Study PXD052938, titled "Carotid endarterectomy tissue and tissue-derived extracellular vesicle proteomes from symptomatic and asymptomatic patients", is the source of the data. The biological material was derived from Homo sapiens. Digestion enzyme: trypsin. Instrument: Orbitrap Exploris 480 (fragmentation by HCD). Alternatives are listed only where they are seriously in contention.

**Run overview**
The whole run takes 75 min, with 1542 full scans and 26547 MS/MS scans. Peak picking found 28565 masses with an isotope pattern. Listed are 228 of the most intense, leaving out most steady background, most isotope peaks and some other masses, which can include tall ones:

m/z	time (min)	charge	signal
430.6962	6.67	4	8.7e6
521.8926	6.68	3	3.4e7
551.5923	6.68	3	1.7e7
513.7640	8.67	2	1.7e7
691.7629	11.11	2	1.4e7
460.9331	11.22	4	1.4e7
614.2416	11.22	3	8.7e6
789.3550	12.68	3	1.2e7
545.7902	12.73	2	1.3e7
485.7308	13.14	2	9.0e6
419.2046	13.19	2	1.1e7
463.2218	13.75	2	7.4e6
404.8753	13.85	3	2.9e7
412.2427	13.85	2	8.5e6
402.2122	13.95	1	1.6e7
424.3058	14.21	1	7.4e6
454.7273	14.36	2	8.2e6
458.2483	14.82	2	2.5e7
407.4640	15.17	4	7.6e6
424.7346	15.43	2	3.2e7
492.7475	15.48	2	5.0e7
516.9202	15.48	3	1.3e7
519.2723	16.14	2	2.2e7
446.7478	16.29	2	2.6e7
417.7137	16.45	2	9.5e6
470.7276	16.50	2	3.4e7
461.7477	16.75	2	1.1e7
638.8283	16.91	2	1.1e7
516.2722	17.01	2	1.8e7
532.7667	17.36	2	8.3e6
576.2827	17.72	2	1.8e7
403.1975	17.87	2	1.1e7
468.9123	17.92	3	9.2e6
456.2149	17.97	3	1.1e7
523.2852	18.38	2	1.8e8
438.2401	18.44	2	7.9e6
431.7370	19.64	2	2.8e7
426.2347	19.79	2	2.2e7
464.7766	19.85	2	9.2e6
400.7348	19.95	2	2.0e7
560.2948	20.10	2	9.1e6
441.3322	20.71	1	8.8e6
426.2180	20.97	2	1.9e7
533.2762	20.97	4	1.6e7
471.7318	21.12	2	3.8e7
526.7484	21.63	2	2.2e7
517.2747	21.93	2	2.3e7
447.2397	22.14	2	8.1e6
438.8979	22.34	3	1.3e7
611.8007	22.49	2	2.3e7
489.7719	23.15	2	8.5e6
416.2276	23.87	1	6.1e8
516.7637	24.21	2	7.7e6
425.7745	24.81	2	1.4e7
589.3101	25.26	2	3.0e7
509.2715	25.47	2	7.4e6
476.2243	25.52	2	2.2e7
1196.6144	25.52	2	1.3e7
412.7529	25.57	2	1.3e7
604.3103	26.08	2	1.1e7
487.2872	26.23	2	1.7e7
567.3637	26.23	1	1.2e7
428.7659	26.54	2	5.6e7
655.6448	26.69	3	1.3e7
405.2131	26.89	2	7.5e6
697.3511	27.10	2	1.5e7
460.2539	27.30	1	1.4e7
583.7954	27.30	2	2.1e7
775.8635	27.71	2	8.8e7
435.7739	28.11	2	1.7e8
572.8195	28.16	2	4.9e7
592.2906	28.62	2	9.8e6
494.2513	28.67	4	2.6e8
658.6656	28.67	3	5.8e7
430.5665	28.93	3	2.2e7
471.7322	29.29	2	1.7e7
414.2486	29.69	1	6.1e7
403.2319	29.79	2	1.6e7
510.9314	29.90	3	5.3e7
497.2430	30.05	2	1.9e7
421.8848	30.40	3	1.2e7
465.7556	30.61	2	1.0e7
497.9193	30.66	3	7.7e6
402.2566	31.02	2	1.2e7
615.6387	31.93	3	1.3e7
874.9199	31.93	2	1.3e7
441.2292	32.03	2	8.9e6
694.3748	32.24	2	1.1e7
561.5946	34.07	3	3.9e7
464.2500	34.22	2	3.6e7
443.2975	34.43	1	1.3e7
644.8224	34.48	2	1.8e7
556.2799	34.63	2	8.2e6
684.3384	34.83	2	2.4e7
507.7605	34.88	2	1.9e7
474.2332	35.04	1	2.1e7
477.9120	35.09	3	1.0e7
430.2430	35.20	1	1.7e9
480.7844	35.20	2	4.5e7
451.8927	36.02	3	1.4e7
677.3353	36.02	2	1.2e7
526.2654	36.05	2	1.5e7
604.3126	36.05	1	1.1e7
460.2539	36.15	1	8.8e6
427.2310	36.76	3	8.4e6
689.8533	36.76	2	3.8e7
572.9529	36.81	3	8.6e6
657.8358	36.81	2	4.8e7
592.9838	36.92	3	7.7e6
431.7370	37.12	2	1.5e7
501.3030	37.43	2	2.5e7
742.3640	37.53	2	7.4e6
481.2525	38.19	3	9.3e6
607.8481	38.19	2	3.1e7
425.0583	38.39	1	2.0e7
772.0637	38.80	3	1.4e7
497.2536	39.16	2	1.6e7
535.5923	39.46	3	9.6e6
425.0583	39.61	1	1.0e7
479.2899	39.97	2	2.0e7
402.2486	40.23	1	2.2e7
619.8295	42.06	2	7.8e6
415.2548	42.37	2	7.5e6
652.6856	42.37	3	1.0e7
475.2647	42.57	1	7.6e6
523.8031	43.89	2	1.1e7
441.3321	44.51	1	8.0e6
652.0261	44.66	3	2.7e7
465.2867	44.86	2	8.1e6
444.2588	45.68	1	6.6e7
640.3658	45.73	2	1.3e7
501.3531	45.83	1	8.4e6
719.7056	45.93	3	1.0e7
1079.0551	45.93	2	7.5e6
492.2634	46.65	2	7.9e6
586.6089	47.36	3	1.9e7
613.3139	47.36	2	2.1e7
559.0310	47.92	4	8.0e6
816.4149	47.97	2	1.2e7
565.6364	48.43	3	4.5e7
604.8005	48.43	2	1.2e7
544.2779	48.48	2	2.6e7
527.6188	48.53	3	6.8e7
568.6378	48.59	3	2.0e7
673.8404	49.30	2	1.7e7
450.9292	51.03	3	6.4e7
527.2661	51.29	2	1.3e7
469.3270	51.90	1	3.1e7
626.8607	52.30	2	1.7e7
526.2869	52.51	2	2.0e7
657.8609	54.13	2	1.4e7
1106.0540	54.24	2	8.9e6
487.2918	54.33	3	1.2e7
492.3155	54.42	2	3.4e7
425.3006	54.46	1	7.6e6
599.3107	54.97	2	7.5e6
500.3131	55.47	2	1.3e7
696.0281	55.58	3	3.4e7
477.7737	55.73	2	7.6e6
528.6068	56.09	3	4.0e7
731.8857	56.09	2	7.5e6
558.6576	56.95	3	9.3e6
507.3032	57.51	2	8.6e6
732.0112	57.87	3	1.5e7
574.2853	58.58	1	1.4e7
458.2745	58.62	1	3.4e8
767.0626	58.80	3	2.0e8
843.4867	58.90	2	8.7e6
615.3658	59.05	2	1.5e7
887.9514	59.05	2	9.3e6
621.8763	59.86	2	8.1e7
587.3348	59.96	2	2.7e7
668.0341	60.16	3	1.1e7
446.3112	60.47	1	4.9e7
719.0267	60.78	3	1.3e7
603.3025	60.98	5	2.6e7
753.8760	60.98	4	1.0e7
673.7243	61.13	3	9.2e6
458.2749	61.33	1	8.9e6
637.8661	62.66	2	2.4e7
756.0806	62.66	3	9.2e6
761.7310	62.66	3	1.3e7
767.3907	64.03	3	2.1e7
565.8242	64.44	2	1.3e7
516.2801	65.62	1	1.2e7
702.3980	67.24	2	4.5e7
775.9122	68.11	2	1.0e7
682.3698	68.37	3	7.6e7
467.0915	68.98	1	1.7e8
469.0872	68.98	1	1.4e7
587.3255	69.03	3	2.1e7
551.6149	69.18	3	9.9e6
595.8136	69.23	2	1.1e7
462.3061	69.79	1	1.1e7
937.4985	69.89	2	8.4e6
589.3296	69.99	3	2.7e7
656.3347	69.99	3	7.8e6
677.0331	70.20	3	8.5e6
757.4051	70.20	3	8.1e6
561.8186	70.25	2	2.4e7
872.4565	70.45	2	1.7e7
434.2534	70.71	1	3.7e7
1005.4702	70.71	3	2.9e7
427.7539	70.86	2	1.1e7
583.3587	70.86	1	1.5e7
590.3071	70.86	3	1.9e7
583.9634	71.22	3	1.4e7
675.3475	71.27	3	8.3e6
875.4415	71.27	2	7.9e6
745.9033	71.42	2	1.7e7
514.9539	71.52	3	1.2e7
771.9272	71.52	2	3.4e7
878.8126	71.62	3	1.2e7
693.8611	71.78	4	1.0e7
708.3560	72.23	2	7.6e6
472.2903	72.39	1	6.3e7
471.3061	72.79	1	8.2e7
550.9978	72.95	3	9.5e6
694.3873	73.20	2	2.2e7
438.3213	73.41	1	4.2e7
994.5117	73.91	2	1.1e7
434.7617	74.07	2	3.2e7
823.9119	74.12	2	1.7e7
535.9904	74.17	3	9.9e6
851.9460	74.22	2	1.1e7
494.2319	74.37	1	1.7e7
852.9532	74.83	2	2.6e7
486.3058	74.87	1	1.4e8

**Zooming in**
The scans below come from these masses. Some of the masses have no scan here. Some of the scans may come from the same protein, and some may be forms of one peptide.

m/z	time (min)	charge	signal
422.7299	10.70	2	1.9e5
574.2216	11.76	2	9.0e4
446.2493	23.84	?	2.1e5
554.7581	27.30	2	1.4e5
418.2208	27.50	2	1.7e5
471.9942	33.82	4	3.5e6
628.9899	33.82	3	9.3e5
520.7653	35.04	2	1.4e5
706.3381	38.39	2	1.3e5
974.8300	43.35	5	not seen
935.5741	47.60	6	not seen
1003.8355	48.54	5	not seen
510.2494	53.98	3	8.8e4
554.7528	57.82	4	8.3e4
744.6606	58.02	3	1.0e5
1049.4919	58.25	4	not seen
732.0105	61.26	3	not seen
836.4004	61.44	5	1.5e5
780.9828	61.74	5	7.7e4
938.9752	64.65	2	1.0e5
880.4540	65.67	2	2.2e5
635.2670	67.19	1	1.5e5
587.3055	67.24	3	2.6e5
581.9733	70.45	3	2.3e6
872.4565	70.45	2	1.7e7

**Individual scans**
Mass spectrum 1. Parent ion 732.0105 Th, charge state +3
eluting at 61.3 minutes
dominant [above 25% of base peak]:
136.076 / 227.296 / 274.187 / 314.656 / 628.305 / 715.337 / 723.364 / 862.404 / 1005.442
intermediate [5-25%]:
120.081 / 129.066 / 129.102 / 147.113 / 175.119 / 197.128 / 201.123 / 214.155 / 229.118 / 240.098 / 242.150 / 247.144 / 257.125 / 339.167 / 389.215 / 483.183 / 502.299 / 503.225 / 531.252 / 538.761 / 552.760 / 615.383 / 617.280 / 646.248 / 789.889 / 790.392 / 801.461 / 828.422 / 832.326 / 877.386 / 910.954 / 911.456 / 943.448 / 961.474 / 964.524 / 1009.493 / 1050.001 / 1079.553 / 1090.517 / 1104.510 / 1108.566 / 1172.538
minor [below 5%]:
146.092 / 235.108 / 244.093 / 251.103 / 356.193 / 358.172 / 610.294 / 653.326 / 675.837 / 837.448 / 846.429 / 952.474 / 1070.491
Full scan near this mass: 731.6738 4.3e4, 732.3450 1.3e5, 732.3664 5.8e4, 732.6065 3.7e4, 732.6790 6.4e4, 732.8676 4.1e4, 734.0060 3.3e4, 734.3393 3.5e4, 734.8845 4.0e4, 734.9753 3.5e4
Proposed peptide: YGGLHFSDQVEVFSPPGSDR - good
From: Collagen alpha-2(VI) chain (COL6A2, P12110)
Peaks accounted for:
m/z 120.081: F immonium
m/z 136.076: Y immonium
m/z 175.119: y1
m/z 201.123: int(VE-28)
m/z 229.118: int(VE)
m/z 235.108: int(FS)
m/z 244.093: int(DQ)
m/z 247.144: int(VF)
m/z 257.125: y5-18(2+)
m/z 314.656: y6(2+)
m/z 339.167: int(SPPG)
m/z 358.172: y7(2+)
m/z 503.225: b9(2+)
m/z 531.252: y5
m/z 552.760: b10(2+)
m/z 610.294: y6-18
m/z 617.280: b11(2+)
m/z 628.305: y6
m/z 715.337: y7
m/z 862.404: y8
m/z 877.386: b8
m/z 961.474: y9
m/z 1005.442: b9
m/z 1090.517: y10
m/z 1104.510: b10

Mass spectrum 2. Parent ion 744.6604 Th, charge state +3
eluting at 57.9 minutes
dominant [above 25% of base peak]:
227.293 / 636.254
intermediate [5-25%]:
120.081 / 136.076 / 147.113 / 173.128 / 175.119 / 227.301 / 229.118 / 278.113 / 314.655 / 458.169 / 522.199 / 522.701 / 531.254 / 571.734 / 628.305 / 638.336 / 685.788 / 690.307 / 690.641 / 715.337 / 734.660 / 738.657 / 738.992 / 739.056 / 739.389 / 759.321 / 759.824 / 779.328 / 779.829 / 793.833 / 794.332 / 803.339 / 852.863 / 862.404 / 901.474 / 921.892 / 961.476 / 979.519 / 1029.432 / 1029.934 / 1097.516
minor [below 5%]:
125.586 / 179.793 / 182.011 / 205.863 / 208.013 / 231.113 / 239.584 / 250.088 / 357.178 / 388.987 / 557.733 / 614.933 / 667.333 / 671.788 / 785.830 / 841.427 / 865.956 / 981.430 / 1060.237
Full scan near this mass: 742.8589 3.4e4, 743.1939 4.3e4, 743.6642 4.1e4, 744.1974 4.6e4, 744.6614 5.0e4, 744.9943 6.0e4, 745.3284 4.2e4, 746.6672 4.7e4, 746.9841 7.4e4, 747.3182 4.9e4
Relative to scan 1, the neutral mass is about 37.95 Da heavier. Recurring here: that scan's y1, y5, y6, y6(2+), y7, y8 and y9. Moved by the same mass, divided by the ion's charge: scan 1's b9(2+) to 522.199, b10(2+) to 571.734, b11(2+) to 636.254.
Proposed peptide: YGGLHFSDQVEVFSPPGSDR + a calcium ion in place of two protons (+37.947 Da) (site open) - good
From: Collagen alpha-2(VI) chain (COL6A2, P12110)
Peaks accounted for:
m/z 120.081: F immonium
m/z 136.076: Y immonium
m/z 175.119: y1
m/z 229.118: int(VE)
m/z 278.113: b3
m/z 314.655: y6(2+)
m/z 357.178: int(QVE)
m/z 458.169: b8(2+)
m/z 522.199: b9(2+)
m/z 522.701: b9(2+) iso1
m/z 531.254: y5
m/z 571.734: b10(2+)
m/z 628.305: y6
m/z 636.254: b11(2+)
m/z 685.788: b12(2+)
m/z 690.307: y19(3+)
m/z 690.641: y19(3+) iso1
m/z 715.337: y7
m/z 738.657: precursor-18(3+)
m/z 738.992: precursor-17(3+)
m/z 759.321: b13(2+)
m/z 759.824: b13(2+) iso1
m/z 779.328: y14(2+)
m/z 779.829: y14(2+) iso1
m/z 793.833: b14-18(2+)
m/z 794.332: b14-17(2+)
m/z 852.863: y15(2+)
m/z 862.404: y8
m/z 961.476: y9
m/z 1029.432: b19(2+)
m/z 1029.934: b19(2+) iso1

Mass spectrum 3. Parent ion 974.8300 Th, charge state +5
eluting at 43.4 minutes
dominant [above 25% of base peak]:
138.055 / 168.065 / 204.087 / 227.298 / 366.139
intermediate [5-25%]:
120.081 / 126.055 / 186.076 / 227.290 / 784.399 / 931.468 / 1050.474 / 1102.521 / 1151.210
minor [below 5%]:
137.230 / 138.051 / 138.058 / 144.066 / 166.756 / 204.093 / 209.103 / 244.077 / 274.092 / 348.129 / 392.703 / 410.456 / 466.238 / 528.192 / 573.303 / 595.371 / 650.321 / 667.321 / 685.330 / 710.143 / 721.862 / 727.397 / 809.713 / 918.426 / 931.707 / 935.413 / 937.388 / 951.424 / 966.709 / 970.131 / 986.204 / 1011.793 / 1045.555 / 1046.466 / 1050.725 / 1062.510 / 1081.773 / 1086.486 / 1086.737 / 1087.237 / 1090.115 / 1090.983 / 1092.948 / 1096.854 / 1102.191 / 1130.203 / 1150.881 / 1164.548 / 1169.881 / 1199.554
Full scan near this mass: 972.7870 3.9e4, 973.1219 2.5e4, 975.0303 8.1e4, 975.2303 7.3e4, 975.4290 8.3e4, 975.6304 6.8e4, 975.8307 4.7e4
Proposed peptide: unassigned

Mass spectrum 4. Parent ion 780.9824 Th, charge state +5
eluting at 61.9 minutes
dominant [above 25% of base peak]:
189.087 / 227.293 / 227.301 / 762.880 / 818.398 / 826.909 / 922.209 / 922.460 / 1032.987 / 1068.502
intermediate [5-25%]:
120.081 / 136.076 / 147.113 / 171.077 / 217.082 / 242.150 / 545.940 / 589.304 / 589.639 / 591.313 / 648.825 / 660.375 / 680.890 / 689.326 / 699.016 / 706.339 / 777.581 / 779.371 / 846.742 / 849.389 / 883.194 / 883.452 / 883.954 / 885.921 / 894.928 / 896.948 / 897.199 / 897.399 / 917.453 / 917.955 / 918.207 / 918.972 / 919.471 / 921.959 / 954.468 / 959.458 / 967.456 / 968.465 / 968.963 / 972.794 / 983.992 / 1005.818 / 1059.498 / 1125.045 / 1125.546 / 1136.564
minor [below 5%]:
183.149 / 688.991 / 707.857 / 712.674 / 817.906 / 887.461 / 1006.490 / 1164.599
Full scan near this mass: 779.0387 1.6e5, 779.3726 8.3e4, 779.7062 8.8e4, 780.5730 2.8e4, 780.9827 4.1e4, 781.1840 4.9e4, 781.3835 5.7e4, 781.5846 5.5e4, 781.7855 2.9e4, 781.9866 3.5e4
Proposed peptide: SETGTRVGVVQYSHEGTFEAIQLDDERIDSLSSFK - good
From: Collagen alpha-2(VI) chain (COL6A2, P12110)
Peaks accounted for:
m/z 120.081: F immonium
m/z 136.076: Y immonium
m/z 147.113: y1
m/z 189.087: a2
m/z 217.082: b2
m/z 242.150: int(IQ)
m/z 589.304: y15(3+)
m/z 589.639: y15(3+) iso1
m/z 591.313: y10(2+)
m/z 648.825: y11(2+)
m/z 688.991: b19(3+)
m/z 706.339: y12(2+)
m/z 712.674: b20(3+)
m/z 762.880: y13(2+)
m/z 777.581: precursor-17(5+)
m/z 817.906: y14-18(2+)
m/z 818.398: y14-17(2+)
m/z 826.909: y14(2+)
m/z 883.452: y15(2+)
m/z 883.954: y15(2+) iso1
m/z 885.921: b17-18(2+)
m/z 887.461: b9
m/z 894.928: b17(2+)
m/z 918.972: y16(2+)
m/z 919.471: y16(2+) iso1
m/z 959.458: b18-18(2+)
m/z 968.465: b18(2+)
m/z 968.963: b18(2+) iso1
m/z 1032.987: b19(2+)
m/z 1059.498: b20-18(2+)
m/z 1068.502: b20(2+)
m/z 1125.045: b21(2+)
m/z 1125.546: b21(2+) iso1
m/z 1164.599: y10-17

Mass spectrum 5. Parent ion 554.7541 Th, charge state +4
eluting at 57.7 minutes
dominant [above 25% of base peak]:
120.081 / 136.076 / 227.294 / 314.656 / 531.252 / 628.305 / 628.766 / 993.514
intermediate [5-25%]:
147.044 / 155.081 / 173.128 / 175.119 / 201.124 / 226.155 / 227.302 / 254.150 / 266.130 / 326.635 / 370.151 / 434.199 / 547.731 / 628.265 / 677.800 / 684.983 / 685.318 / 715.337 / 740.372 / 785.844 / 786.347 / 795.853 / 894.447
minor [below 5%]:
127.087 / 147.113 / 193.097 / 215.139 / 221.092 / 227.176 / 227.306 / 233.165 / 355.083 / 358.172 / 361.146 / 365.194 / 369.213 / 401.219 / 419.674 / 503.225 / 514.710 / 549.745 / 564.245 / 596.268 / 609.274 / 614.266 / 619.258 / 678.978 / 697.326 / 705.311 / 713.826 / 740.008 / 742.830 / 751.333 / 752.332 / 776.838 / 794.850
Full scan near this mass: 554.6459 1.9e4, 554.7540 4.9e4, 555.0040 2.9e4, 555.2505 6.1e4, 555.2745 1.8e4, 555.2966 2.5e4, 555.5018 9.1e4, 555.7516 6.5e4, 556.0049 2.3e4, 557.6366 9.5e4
Against scan 1, this peptide measures about 21.98 Da heavier. Recurring here: that scan's b9(2+), y1, y5, y6, y6(2+), y7 and y7(2+). Shifted by that mass, divided by the ion's charge: that scan's b11(2+) to 628.265.
Proposed peptide: YGGLHFSDQVEVFSPPGSDR, carrying a sodium ion in place of a proton (+21.982 Da) at an undetermined site - good
From: Collagen alpha-2(VI) chain (COL6A2, P12110)
Peaks accounted for:
m/z 120.081: F immonium
m/z 127.087: int(PG-28)
m/z 136.076: Y immonium
m/z 155.081: int(PG)
m/z 175.119: y1
m/z 193.097: a2
m/z 221.092: b2
m/z 266.130: y5(2+)
m/z 314.656: y6(2+)
m/z 358.172: y7(2+)
m/z 365.194: int(GGLH)
m/z 434.199: y4
m/z 503.225: b9(2+)
m/z 531.252: y5
m/z 609.274: y16(3+)
m/z 628.265: b11(2+)
m/z 628.305: y6
m/z 628.766: b11(2+) iso1
m/z 677.800: b12(2+)
m/z 684.983: y19(3+)
m/z 685.318: y19(3+) iso1
m/z 697.326: y7-18
m/z 715.337: y7
m/z 742.830: b13-17(2+)
m/z 751.333: b13(2+)
m/z 785.844: b14-18(2+)
m/z 786.347: b14-17(2+)
m/z 794.850: b14(2+)

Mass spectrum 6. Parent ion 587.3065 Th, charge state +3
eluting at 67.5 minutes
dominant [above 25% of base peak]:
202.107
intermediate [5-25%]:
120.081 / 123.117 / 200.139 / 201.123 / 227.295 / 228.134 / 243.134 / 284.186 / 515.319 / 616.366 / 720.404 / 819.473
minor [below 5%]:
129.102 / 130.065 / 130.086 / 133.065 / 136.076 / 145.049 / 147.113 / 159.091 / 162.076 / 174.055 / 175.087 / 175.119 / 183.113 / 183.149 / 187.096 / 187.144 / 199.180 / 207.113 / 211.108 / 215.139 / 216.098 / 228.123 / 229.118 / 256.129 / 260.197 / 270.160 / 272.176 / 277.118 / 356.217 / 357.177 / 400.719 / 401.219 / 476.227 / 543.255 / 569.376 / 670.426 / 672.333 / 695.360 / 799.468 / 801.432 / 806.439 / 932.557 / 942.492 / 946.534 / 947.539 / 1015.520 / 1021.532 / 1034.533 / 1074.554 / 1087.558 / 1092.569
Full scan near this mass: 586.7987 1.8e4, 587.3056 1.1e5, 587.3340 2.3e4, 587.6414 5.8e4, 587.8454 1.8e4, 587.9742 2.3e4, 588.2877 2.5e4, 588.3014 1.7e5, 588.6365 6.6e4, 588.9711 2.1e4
Proposed peptide: NLEWIAGGTW[Oxidation]TPSALK - speculative
From: Collagen alpha-2(VI) chain (COL6A2, P12110), if the peptide is right
Peaks accounted for:
m/z 129.102: y1-18
m/z 130.086: y1-17
m/z 147.113: y1
m/z 159.091: W immonium
m/z 200.139: a2
m/z 201.123: y4-17(2+)
m/z 211.108: b2-17
m/z 216.098: int(GGT)
m/z 228.134: b2
m/z 256.129: int(PSA)
m/z 260.197: y2
m/z 357.177: b3
m/z 400.719: y7-18(2+)
m/z 515.319: y5
m/z 543.255: b4
m/z 616.366: y6
m/z 1015.520: y10-18

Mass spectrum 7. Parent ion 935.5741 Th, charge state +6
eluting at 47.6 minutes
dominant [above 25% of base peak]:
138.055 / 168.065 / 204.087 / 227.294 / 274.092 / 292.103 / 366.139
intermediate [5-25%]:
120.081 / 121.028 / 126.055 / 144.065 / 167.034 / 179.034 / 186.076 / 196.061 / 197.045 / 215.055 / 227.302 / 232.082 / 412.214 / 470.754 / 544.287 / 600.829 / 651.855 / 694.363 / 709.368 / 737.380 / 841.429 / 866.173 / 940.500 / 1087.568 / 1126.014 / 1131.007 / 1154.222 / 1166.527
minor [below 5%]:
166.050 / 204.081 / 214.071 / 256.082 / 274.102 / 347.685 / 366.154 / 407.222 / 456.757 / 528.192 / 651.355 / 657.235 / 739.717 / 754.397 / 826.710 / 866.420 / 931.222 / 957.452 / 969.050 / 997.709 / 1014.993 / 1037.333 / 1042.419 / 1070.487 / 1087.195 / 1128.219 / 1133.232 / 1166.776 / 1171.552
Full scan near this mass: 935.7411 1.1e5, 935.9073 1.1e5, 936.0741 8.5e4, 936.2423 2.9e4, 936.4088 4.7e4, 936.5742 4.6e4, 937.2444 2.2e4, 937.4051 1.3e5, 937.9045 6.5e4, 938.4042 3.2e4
Proposed peptide: RHAELSFVFLTDGVTGNDSLHESAHSM[Oxidation]RK carrying about 2351 Da of N-glycan of unsettled composition - good
From: Collagen alpha-2(VI) chain (COL6A2, P12110)
Peaks accounted for:
m/z 120.081: F immonium
m/z 138.055: HexNAc fragment oxonium
m/z 144.065: HexNAc fragment oxonium
m/z 168.065: HexNAc-2H2O oxonium
m/z 186.076: HexNAc-H2O oxonium
m/z 204.087: HexNAc oxonium
m/z 274.102: int(TDG)
m/z 347.685: b6(2+)
m/z 366.139: HexHexNAc oxonium
m/z 412.214: b7-18(2+)
m/z 470.754: b8(2+)
m/z 528.192: Hex2HexNAc oxonium
m/z 544.287: b9(2+)
m/z 600.829: b10(2+)
m/z 651.355: b11(2+)
m/z 651.855: b11(2+) iso1
m/z 694.363: b6
m/z 737.380: b13(2+)
m/z 841.429: b7
m/z 940.500: b8
m/z 997.709: Y4(4+)
m/z 1014.993: b19-18(2+)
m/z 1087.568: b9
m/z 1154.222: Y1(3+)

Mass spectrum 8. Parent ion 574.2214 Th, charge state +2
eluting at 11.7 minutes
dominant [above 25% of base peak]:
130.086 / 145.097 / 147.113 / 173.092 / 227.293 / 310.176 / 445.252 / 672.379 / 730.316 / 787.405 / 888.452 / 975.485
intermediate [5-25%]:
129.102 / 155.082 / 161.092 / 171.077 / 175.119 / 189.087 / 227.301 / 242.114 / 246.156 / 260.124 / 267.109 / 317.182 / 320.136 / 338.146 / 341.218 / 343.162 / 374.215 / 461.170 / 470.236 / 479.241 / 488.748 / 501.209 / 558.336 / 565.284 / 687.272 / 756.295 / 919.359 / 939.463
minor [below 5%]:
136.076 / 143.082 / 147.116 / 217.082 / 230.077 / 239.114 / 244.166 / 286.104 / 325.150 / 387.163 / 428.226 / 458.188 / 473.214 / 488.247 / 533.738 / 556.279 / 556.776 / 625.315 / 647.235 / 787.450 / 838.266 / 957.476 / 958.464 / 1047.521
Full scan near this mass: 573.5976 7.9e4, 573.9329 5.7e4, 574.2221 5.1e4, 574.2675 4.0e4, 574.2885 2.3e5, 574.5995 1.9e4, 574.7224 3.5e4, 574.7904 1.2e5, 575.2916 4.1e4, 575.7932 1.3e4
Proposed peptide: HEAYGEC[Trioxidation]YK - good
From: Collagen alpha-2(VI) chain (COL6A2, P12110)
Peaks accounted for:
m/z 129.102: y1-18
m/z 130.086: y1-17
m/z 136.076: Y immonium
m/z 147.113: y1
m/z 239.114: a2
m/z 267.109: b2
m/z 310.176: y2
m/z 320.136: b3-18
m/z 338.146: b3
m/z 461.170: y3
m/z 473.214: a4
m/z 501.209: b4
m/z 647.235: y5
m/z 687.272: b6
m/z 838.266: b7

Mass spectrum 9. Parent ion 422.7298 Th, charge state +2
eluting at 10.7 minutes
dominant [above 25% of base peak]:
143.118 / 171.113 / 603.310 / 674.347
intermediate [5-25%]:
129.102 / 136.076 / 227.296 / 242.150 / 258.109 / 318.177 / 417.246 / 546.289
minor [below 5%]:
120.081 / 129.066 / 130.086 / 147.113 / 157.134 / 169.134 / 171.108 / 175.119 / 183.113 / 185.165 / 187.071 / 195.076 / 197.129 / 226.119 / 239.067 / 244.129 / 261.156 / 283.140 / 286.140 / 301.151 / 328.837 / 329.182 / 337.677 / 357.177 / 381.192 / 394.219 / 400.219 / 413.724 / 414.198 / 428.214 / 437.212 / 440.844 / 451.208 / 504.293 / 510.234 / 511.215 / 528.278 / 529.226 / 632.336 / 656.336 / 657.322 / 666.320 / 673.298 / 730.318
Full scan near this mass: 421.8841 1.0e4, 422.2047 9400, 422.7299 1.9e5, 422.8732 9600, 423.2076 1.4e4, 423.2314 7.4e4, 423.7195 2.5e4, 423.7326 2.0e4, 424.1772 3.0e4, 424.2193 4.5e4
Proposed peptide: GLAGEVGNK - firm
From: Collagen alpha-2(VI) chain (COL6A2, P12110)
Peaks accounted for:
m/z 129.066: int(AG)
m/z 129.102: y1-18
m/z 130.086: y1-17
m/z 143.118: a2
m/z 147.113: y1
m/z 171.113: b2
m/z 187.071: int(GE)
m/z 242.150: b3
m/z 244.129: y2-17
m/z 258.109: int(AGE)
m/z 261.156: y2
m/z 286.140: int(GEV)
m/z 301.151: y3-17
m/z 318.177: y3
m/z 337.677: y7(2+)
m/z 357.177: int(AGEV)
m/z 394.219: y8(2+)
m/z 400.219: y4-17
m/z 413.724: precursor-18(2+)
m/z 417.246: y4
m/z 428.214: b5
m/z 528.278: y5-18
m/z 546.289: y5
m/z 603.310: y6
m/z 656.336: y7-18
m/z 657.322: y7-17
m/z 674.347: y7

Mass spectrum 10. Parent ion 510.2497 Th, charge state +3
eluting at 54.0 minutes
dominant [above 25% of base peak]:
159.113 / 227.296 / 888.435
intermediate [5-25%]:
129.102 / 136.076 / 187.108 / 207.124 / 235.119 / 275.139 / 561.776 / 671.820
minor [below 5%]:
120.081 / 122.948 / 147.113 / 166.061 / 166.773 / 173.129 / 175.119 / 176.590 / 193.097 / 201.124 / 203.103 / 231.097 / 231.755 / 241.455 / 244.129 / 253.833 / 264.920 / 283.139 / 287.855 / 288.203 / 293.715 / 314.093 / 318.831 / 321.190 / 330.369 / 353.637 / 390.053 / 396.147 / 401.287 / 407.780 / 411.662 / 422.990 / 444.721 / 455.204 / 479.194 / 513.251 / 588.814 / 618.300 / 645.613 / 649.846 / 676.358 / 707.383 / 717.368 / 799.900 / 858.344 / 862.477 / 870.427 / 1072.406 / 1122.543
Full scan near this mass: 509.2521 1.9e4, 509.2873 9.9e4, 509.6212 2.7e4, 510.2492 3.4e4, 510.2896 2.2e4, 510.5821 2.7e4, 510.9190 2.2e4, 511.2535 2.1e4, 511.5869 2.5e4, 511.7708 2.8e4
Proposed peptide: SVGYPHPDW[Oxidation]IWR - speculative / SVGYPHPDWIW[Oxidation]R - speculative
From: Neuroplastin (NPTN, Q9Y639), if the peptide is right
Peaks accounted for (top candidate):
m/z 136.076: Y immonium
m/z 159.113: a2
m/z 175.119: y1
m/z 187.108: b2
m/z 244.129: b3
m/z 444.721: y6(2+)
m/z 455.204: int(GYPH)
m/z 513.251: y7(2+)
m/z 561.776: y8(2+)
m/z 671.820: y10(2+)
m/z 676.358: y4
m/z 870.427: y6-18
m/z 888.435: y6
m/z 1122.543: y8

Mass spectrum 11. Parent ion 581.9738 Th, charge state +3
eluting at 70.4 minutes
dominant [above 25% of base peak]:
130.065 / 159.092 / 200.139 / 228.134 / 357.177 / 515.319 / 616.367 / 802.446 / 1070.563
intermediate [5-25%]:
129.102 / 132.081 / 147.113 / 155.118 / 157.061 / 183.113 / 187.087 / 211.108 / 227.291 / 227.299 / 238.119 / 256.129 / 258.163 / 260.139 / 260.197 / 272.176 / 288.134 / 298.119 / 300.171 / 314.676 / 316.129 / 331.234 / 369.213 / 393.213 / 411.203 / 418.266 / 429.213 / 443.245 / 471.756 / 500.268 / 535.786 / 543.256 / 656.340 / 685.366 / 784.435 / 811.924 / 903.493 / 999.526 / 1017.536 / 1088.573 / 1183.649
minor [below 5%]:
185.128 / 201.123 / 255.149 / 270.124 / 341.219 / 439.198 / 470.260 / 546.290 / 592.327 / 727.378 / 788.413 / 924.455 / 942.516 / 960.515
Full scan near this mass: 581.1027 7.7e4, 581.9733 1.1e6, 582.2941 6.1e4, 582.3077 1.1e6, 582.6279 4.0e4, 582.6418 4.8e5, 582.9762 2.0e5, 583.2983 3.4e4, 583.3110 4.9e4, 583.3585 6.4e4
Proposed peptide: NLEWIAGGTWTPSALK - firm
From: Collagen alpha-2(VI) chain (COL6A2, P12110)
Peaks accounted for:
m/z 129.102: y1-18
m/z 147.113: y1
m/z 159.092: W immonium
m/z 185.128: int(IA)
m/z 200.139: a2
m/z 201.123: y4-17(2+)
m/z 211.108: b2-17
m/z 228.134: b2
m/z 238.119: int(PSA-18)
m/z 256.129: int(PSA)
m/z 258.163: y5(2+)
m/z 260.139: int(TW-28)
m/z 260.197: y2
m/z 270.124: int(TW-18)
m/z 288.134: int(TW)
m/z 298.119: int(EW-18)
m/z 300.171: y6-17(2+)
m/z 316.129: int(EW)
m/z 331.234: y3
m/z 357.177: b3
m/z 369.213: int(PSAL)
m/z 393.213: y7-17(2+)
m/z 411.203: int(LEW-18)
m/z 418.266: y4
m/z 429.213: int(LEW)
m/z 443.245: y8-18(2+)
m/z 471.756: y9-18(2+)
m/z 500.268: y10-18(2+)
m/z 515.319: y5
m/z 535.786: y11-18(2+)
m/z 543.256: b4
m/z 592.327: y12-18(2+)
m/z 616.367: y6
m/z 656.340: b5
m/z 685.366: y13-18(2+)
m/z 727.378: b6
m/z 784.435: y7-18
m/z 802.446: y7
m/z 903.493: y8
m/z 924.455: b9-18
m/z 960.515: y9
m/z 999.526: y10-18
m/z 1017.536: y10
m/z 1070.563: y11-18
m/z 1088.573: y11
m/z 1183.649: y12-18

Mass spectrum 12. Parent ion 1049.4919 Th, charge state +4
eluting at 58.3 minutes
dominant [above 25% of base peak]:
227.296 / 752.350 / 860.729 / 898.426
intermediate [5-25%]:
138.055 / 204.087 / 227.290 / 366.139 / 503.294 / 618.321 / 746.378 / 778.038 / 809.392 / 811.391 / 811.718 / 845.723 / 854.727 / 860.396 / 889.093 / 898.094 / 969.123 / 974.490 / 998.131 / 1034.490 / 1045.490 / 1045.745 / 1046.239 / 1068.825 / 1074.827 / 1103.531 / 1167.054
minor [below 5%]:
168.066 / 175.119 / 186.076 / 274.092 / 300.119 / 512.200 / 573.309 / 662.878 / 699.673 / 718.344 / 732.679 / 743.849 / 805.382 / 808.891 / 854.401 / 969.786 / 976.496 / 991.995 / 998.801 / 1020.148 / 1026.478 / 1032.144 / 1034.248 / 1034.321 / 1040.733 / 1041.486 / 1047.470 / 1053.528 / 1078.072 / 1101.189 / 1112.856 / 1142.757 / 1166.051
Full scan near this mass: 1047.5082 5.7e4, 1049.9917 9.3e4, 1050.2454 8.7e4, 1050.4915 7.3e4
Proposed peptide: EQGLRDIASTPHELYRN[Deamidated]DYATM[Oxidation]LPDSTEIDQDTINR - tentative / EQ[Deamidated]GLRDIASTPHELYRNDYATM[Oxidation]LPDSTEIDQDTINR - speculative
From: Collagen alpha-2(VI) chain (COL6A2, P12110), if the peptide is right
Peaks accounted for (top candidate):
m/z 175.119: y1
m/z 300.119: int(PDS)
m/z 503.294: y4
m/z 618.321: y5
m/z 699.673: b18(3+)
m/z 746.378: y6
m/z 752.350: y13(2+)
m/z 808.891: y14(2+)
m/z 809.392: y14(2+) iso1
m/z 811.391: b21(3+)
m/z 860.396: b22(3+)
m/z 860.729: b22(3+) iso1
m/z 898.094: b23(3+)
m/z 974.490: y8
m/z 1053.528: b10-18
m/z 1103.531: y9
m/z 1166.051: b20(2+)

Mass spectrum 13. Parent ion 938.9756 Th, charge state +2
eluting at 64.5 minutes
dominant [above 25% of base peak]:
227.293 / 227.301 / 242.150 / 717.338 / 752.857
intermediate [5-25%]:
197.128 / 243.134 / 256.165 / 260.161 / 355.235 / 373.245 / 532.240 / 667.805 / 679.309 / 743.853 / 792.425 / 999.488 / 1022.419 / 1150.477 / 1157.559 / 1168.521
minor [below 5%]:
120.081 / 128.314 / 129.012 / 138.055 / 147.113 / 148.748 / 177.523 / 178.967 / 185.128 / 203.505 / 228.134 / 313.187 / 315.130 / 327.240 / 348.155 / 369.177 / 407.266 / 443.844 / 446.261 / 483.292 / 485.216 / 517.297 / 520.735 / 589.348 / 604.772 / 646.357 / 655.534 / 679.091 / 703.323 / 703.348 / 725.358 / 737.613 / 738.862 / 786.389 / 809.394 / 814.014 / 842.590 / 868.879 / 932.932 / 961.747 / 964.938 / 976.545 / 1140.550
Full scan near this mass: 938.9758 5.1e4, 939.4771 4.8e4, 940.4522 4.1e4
Proposed peptide: VGVVQYSHEGTFEAIQL - firm
From: Collagen alpha-2(VI) chain (COL6A2, P12110)
Peaks accounted for:
m/z 120.081: F immonium
m/z 242.150: y2-18
m/z 243.134: y2-17
m/z 256.165: b3
m/z 260.161: y2
m/z 313.187: int(AIQ)
m/z 327.240: a4
m/z 348.155: int(FEA)
m/z 355.235: b4
m/z 373.245: y3
m/z 483.292: b5
m/z 646.357: b6
m/z 717.338: b13(2+)
m/z 743.853: b14-18(2+)
m/z 752.857: b14(2+)
m/z 809.394: b15(2+)
m/z 999.488: b9
m/z 1157.559: b11

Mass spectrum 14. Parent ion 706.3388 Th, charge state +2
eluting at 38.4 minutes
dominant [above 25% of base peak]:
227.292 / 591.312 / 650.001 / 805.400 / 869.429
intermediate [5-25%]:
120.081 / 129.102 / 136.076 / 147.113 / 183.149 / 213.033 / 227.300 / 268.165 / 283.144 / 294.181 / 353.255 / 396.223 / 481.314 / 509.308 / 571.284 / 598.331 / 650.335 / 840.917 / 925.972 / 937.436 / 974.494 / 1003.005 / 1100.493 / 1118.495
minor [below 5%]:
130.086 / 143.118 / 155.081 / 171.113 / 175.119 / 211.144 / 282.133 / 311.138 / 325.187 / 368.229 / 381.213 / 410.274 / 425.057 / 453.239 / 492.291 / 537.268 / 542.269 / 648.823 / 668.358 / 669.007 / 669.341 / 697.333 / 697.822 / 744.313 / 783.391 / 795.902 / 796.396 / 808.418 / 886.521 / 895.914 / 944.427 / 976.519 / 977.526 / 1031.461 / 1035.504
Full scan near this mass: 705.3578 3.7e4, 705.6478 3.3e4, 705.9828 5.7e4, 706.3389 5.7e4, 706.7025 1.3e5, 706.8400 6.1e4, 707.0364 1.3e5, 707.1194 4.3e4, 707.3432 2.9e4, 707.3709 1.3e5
Compared with scan 4, the neutral mass is about 2489.21 Da lighter. The peaks in common include that scan's y1, y10(2+) and y11(2+).
Proposed peptide: DDERIDSLSSFK - firm
From: Collagen alpha-2(VI) chain (COL6A2, P12110)
Peaks accounted for:
m/z 120.081: F immonium
m/z 129.102: y1-18
m/z 130.086: y1-17
m/z 147.113: y1
m/z 294.181: y2
m/z 381.213: y3
m/z 591.312: y10(2+)
m/z 648.823: y11(2+)
m/z 668.358: y6
m/z 697.333: precursor-18(2+)
m/z 697.822: precursor-17(2+)
m/z 744.313: b6
m/z 783.391: y7
m/z 944.427: b8
m/z 1031.461: b9
m/z 1100.493: b10-18
m/z 1118.495: b10

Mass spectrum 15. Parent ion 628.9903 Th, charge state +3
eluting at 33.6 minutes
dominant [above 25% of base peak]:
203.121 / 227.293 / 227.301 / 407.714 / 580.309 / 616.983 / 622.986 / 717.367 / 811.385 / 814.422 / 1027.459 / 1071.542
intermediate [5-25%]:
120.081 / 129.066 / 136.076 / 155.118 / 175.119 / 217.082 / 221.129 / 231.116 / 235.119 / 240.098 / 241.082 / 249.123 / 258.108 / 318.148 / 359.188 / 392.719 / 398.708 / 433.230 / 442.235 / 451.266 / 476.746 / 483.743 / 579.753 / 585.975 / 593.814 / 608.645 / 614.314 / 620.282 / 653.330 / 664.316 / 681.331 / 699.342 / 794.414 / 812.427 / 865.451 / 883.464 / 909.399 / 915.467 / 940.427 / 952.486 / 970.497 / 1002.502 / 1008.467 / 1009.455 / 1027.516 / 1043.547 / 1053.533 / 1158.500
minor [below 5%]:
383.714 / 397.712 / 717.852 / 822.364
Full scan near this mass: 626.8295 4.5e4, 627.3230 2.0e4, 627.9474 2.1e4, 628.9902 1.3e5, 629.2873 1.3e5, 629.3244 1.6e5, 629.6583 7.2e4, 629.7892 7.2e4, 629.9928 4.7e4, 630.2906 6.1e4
Proposed peptide: EQGLRDIASTPHELYR - firm
From: Collagen alpha-2(VI) chain (COL6A2, P12110)
Peaks accounted for:
m/z 136.076: Y immonium
m/z 175.119: y1
m/z 235.119: int(PH)
m/z 240.098: b2-18
m/z 241.082: b2-17
m/z 258.108: b2
m/z 359.188: y5(2+)
m/z 397.712: b7-18(2+)
m/z 398.708: y6-18(2+)
m/z 407.714: y6(2+)
m/z 433.230: b8-18(2+)
m/z 442.235: b8(2+)
m/z 451.266: y3
m/z 476.746: b9-18(2+)
m/z 580.309: y4
m/z 585.975: y15(3+)
m/z 593.814: y10(2+)
m/z 622.986: precursor-18(3+)
m/z 653.330: b12(2+)
m/z 681.331: b6-18
m/z 699.342: b6
m/z 717.367: y5
m/z 717.852: b13(2+)
m/z 794.414: b7-18
m/z 812.427: b7
m/z 814.422: y6
m/z 865.451: b8-18
m/z 883.464: b8
m/z 915.467: y7
m/z 952.486: b9-18
m/z 970.497: b9
m/z 1002.502: y8
m/z 1043.547: a10
m/z 1053.533: b10-18
m/z 1071.542: b10

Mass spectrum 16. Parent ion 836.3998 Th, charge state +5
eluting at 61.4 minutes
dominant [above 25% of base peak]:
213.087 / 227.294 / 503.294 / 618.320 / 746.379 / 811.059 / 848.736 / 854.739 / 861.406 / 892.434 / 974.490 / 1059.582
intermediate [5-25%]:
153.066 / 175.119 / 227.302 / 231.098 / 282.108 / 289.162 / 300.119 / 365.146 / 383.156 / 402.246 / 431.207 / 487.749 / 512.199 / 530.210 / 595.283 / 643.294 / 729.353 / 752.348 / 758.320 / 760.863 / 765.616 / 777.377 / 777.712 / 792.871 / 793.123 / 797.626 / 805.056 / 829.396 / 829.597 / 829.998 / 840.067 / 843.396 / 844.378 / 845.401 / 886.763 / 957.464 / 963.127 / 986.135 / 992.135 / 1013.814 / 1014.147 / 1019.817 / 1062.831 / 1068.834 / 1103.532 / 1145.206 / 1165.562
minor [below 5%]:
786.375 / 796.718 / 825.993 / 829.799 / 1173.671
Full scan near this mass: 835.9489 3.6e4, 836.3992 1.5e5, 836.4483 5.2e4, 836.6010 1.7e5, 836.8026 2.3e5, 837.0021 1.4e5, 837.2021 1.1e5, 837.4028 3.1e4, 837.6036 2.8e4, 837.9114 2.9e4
Proposed peptide: EQGLRDIASTPHELYRNDYATMLPDSTEIDQDTINR - good
From: Collagen alpha-2(VI) chain (COL6A2, P12110)
Peaks accounted for:
m/z 175.119: y1
m/z 213.087: int(PD)
m/z 231.098: int(TE)
m/z 282.108: int(PDS-18)
m/z 289.162: y2
m/z 300.119: int(PDS)
m/z 402.246: y3
m/z 431.207: y7(2+)
m/z 487.749: y8(2+)
m/z 503.294: y4
m/z 530.210: int(PDSTE)
m/z 618.320: y5
m/z 643.294: int(PDSTEI)
m/z 729.353: y6-17
m/z 746.379: y6
m/z 752.348: y13(2+)
m/z 777.377: b20(3+)
m/z 777.712: b20(3+) iso1
m/z 811.059: b21(3+)
m/z 843.396: y7-18
m/z 844.378: y7-17
m/z 854.739: b22(3+)
m/z 861.406: y7
m/z 892.434: b23(3+)
m/z 957.464: y8-17
m/z 963.127: b25(3+)
m/z 974.490: y8
m/z 992.135: b26(3+)
m/z 1068.834: b28(3+)
m/z 1103.532: y9
m/z 1165.562: b20(2+)

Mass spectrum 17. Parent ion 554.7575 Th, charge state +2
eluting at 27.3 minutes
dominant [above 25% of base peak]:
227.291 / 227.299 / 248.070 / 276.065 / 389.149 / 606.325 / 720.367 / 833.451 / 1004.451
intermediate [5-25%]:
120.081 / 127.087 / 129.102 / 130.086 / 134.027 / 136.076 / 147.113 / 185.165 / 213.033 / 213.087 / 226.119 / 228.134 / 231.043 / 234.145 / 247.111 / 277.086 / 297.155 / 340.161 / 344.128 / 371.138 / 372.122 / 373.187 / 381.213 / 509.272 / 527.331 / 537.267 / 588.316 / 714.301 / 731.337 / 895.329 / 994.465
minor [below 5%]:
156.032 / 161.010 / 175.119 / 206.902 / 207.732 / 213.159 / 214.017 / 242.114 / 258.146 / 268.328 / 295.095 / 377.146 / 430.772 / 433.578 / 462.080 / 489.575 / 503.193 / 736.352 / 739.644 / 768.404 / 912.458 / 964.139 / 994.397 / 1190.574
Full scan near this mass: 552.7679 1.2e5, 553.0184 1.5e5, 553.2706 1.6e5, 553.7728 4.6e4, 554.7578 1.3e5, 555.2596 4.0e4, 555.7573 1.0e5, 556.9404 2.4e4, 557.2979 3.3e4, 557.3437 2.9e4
Proposed peptide: N[Deamidated]C[Carbamidomethyl]LNPQFSK - firm
From: Copine-3 (CPNE3, O75131)
Peaks accounted for:
m/z 120.081: F immonium
m/z 129.102: y1-18
m/z 130.086: y1-17
m/z 147.113: y1
m/z 226.119: int(PQ)
m/z 228.134: int(LN)
m/z 234.145: y2
m/z 248.070: a2
m/z 276.065: b2
m/z 340.161: int(NPQ)
m/z 371.138: b3-18
m/z 372.122: b3-17
m/z 373.187: int(PQF)
m/z 381.213: y3
m/z 389.149: b3
m/z 503.193: b4
m/z 509.272: y4
m/z 588.316: y5-18
m/z 606.325: y5
m/z 720.367: y6
m/z 833.451: y7

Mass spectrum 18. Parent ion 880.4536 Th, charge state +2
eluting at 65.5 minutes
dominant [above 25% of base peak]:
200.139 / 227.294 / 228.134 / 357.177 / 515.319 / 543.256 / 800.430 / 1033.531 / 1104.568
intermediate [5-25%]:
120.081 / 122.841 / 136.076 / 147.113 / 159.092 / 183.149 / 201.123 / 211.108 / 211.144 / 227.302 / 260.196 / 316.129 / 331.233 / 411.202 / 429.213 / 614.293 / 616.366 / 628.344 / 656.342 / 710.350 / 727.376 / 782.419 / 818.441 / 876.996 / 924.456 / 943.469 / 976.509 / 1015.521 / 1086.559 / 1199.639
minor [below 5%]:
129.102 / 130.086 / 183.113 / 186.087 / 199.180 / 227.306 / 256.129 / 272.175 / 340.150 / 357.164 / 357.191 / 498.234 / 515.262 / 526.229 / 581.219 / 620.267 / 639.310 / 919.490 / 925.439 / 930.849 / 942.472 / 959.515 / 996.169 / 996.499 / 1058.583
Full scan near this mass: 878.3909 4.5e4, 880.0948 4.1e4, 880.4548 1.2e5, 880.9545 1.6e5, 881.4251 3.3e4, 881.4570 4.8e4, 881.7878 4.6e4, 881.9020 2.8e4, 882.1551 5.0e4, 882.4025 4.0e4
Relative to scan 11, the neutral mass is about 15.99 Da heavier. The peaks in common include that scan's b4, b5, b6, y1, y2, y3, y5 and y6. Shifted by that mass: scan 11's y7 to 818.441, y8 to 919.490, y9 to 976.509, y10 to 1033.531, y11 to 1104.568.
Proposed peptide: NLEWIAGGTW[Oxidation]TPSALK - good
From: Collagen alpha-2(VI) chain (COL6A2, P12110)
Peaks accounted for:
m/z 129.102: y1-18
m/z 130.086: y1-17
m/z 147.113: y1
m/z 159.092: W immonium
m/z 186.087: int(AGG)
m/z 200.139: a2
m/z 211.108: b2-17
m/z 228.134: b2
m/z 256.129: int(PSA)
m/z 260.196: y2
m/z 316.129: int(EW)
m/z 331.233: y3
m/z 340.150: b3-17
m/z 357.177: b3
m/z 411.202: int(LEW-18)
m/z 429.213: int(LEW)
m/z 515.262: a4
m/z 515.319: y5
m/z 526.229: b4-17
m/z 543.256: b4
m/z 616.366: y6
m/z 628.344: a5
m/z 639.310: b5-17
m/z 656.342: b5
m/z 710.350: b6-17
m/z 727.376: b6
m/z 800.430: y7-18
m/z 818.441: y7
m/z 919.490: y8
m/z 924.456: b9-18
m/z 925.439: b9-17
m/z 942.472: b9
m/z 976.509: y9
m/z 1015.521: y10-18
m/z 1033.531: y10
m/z 1086.559: y11-18
m/z 1104.568: y11
m/z 1199.639: y12-18

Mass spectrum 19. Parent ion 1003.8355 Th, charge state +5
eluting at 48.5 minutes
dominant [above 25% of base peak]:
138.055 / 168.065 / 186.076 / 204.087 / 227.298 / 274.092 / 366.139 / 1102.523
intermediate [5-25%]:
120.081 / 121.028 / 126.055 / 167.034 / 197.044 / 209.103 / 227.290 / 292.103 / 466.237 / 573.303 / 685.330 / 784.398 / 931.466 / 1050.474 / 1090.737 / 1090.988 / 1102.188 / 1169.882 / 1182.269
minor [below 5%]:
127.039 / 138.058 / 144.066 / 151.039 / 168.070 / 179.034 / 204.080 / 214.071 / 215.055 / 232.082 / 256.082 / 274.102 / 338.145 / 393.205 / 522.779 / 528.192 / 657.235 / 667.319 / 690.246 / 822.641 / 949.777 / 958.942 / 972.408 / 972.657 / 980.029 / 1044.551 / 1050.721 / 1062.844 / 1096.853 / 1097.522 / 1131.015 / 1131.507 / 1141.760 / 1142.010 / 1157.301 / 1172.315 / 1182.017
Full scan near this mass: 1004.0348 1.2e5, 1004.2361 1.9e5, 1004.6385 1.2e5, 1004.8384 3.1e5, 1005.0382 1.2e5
Proposed peptide: HAELSFVFLTDGVTGN[Glycan:HexNAc4Hex5NeuAc1]DSLHESAHSM[Oxidation]RK - good
From: Collagen alpha-2(VI) chain (COL6A2, P12110)
Peaks accounted for:
m/z 120.081: F immonium
m/z 138.055: HexNAc fragment oxonium
m/z 144.066: HexNAc fragment oxonium
m/z 168.065: HexNAc-2H2O oxonium
m/z 186.076: HexNAc-H2O oxonium
m/z 204.087: HexNAc oxonium
m/z 209.103: b2
m/z 274.092: NeuAc-H2O oxonium
m/z 274.102: int(TDG)
m/z 292.103: NeuAc oxonium
m/z 338.145: b3
m/z 366.139: HexHexNAc oxonium
m/z 466.237: b8(2+)
m/z 522.779: b9(2+)
m/z 528.192: Hex2HexNAc oxonium
m/z 573.303: b10(2+)
m/z 657.235: HexHexNAcNeuAc oxonium
m/z 667.319: b6-18
m/z 685.330: b6
m/z 784.398: b7
m/z 931.466: b8
m/z 1044.551: b9
m/z 1102.188: Y1(3+)
m/z 1102.523: Y1(3+) iso1
m/z 1169.882: Y2(3+)

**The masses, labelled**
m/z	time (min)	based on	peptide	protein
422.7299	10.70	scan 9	GLAGEVGNK	COL6A2
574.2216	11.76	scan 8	HEAYGEC[Trioxidation]YK	COL6A2
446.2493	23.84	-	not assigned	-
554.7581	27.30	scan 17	N[Deamidated]C[Carbamidomethyl]LNPQFSK	CPNE3
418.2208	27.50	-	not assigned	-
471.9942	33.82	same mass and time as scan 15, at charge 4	EQGLRDIASTPHELYR	COL6A2
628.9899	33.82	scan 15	EQGLRDIASTPHELYR	COL6A2
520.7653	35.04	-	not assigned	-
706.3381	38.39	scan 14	DDERIDSLSSFK	COL6A2
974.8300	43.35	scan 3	not assigned	-
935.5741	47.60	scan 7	RHAELSFVFLTDGVTGNDSLHESAHSM[Oxidation]RK carrying about 2351 Da of N-glycan of unsettled composition	COL6A2
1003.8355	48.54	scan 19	HAELSFVFLTDGVTGN[Glycan:HexNAc4Hex5NeuAc1]DSLHESAHSM[Oxidation]RK	COL6A2
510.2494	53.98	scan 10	SVGYPHPDW[Oxidation]IWR (only a guess)	NPTN, if the peptide is right
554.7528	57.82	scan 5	YGGLHFSDQVEVFSPPGSDR + a sodium ion in place of a proton (+21.982 Da) (site open)	COL6A2
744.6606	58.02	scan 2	YGGLHFSDQVEVFSPPGSDR and a calcium ion in place of two protons (+37.947 Da), position not fixed by the fragments	COL6A2
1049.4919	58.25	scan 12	EQGLRDIASTPHELYRN[Deamidated]DYATM[Oxidation]LPDSTEIDQDTINR (only a guess)	COL6A2, if the peptide is right
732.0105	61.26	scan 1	YGGLHFSDQVEVFSPPGSDR	COL6A2
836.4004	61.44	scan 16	EQGLRDIASTPHELYRNDYATMLPDSTEIDQDTINR	COL6A2
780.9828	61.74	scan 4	SETGTRVGVVQYSHEGTFEAIQLDDERIDSLSSFK	COL6A2
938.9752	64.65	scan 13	VGVVQYSHEGTFEAIQL	COL6A2
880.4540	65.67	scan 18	NLEWIAGGTW[Oxidation]TPSALK	COL6A2
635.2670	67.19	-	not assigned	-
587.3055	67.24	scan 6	NLEWIAGGTW[Oxidation]TPSALK (only a guess)	COL6A2, if the peptide is right
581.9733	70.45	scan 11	NLEWIAGGTWTPSALK	COL6A2
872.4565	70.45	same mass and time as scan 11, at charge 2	NLEWIAGGTWTPSALK	COL6A2

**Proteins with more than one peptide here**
- Scans 1, 2, 4, 5, 7, 8, 9, 11, 13, 14, 15, 16, 18 and 19: 11 peptides of Collagen alpha-2(VI) chain (COL6A2, P12110). These scans cover residues 96-115, 198-233, 240-248, 454-462, 654-688, 693-708 and 938-966 of its 1019 residues. Scans 6 and 12 may belong here too.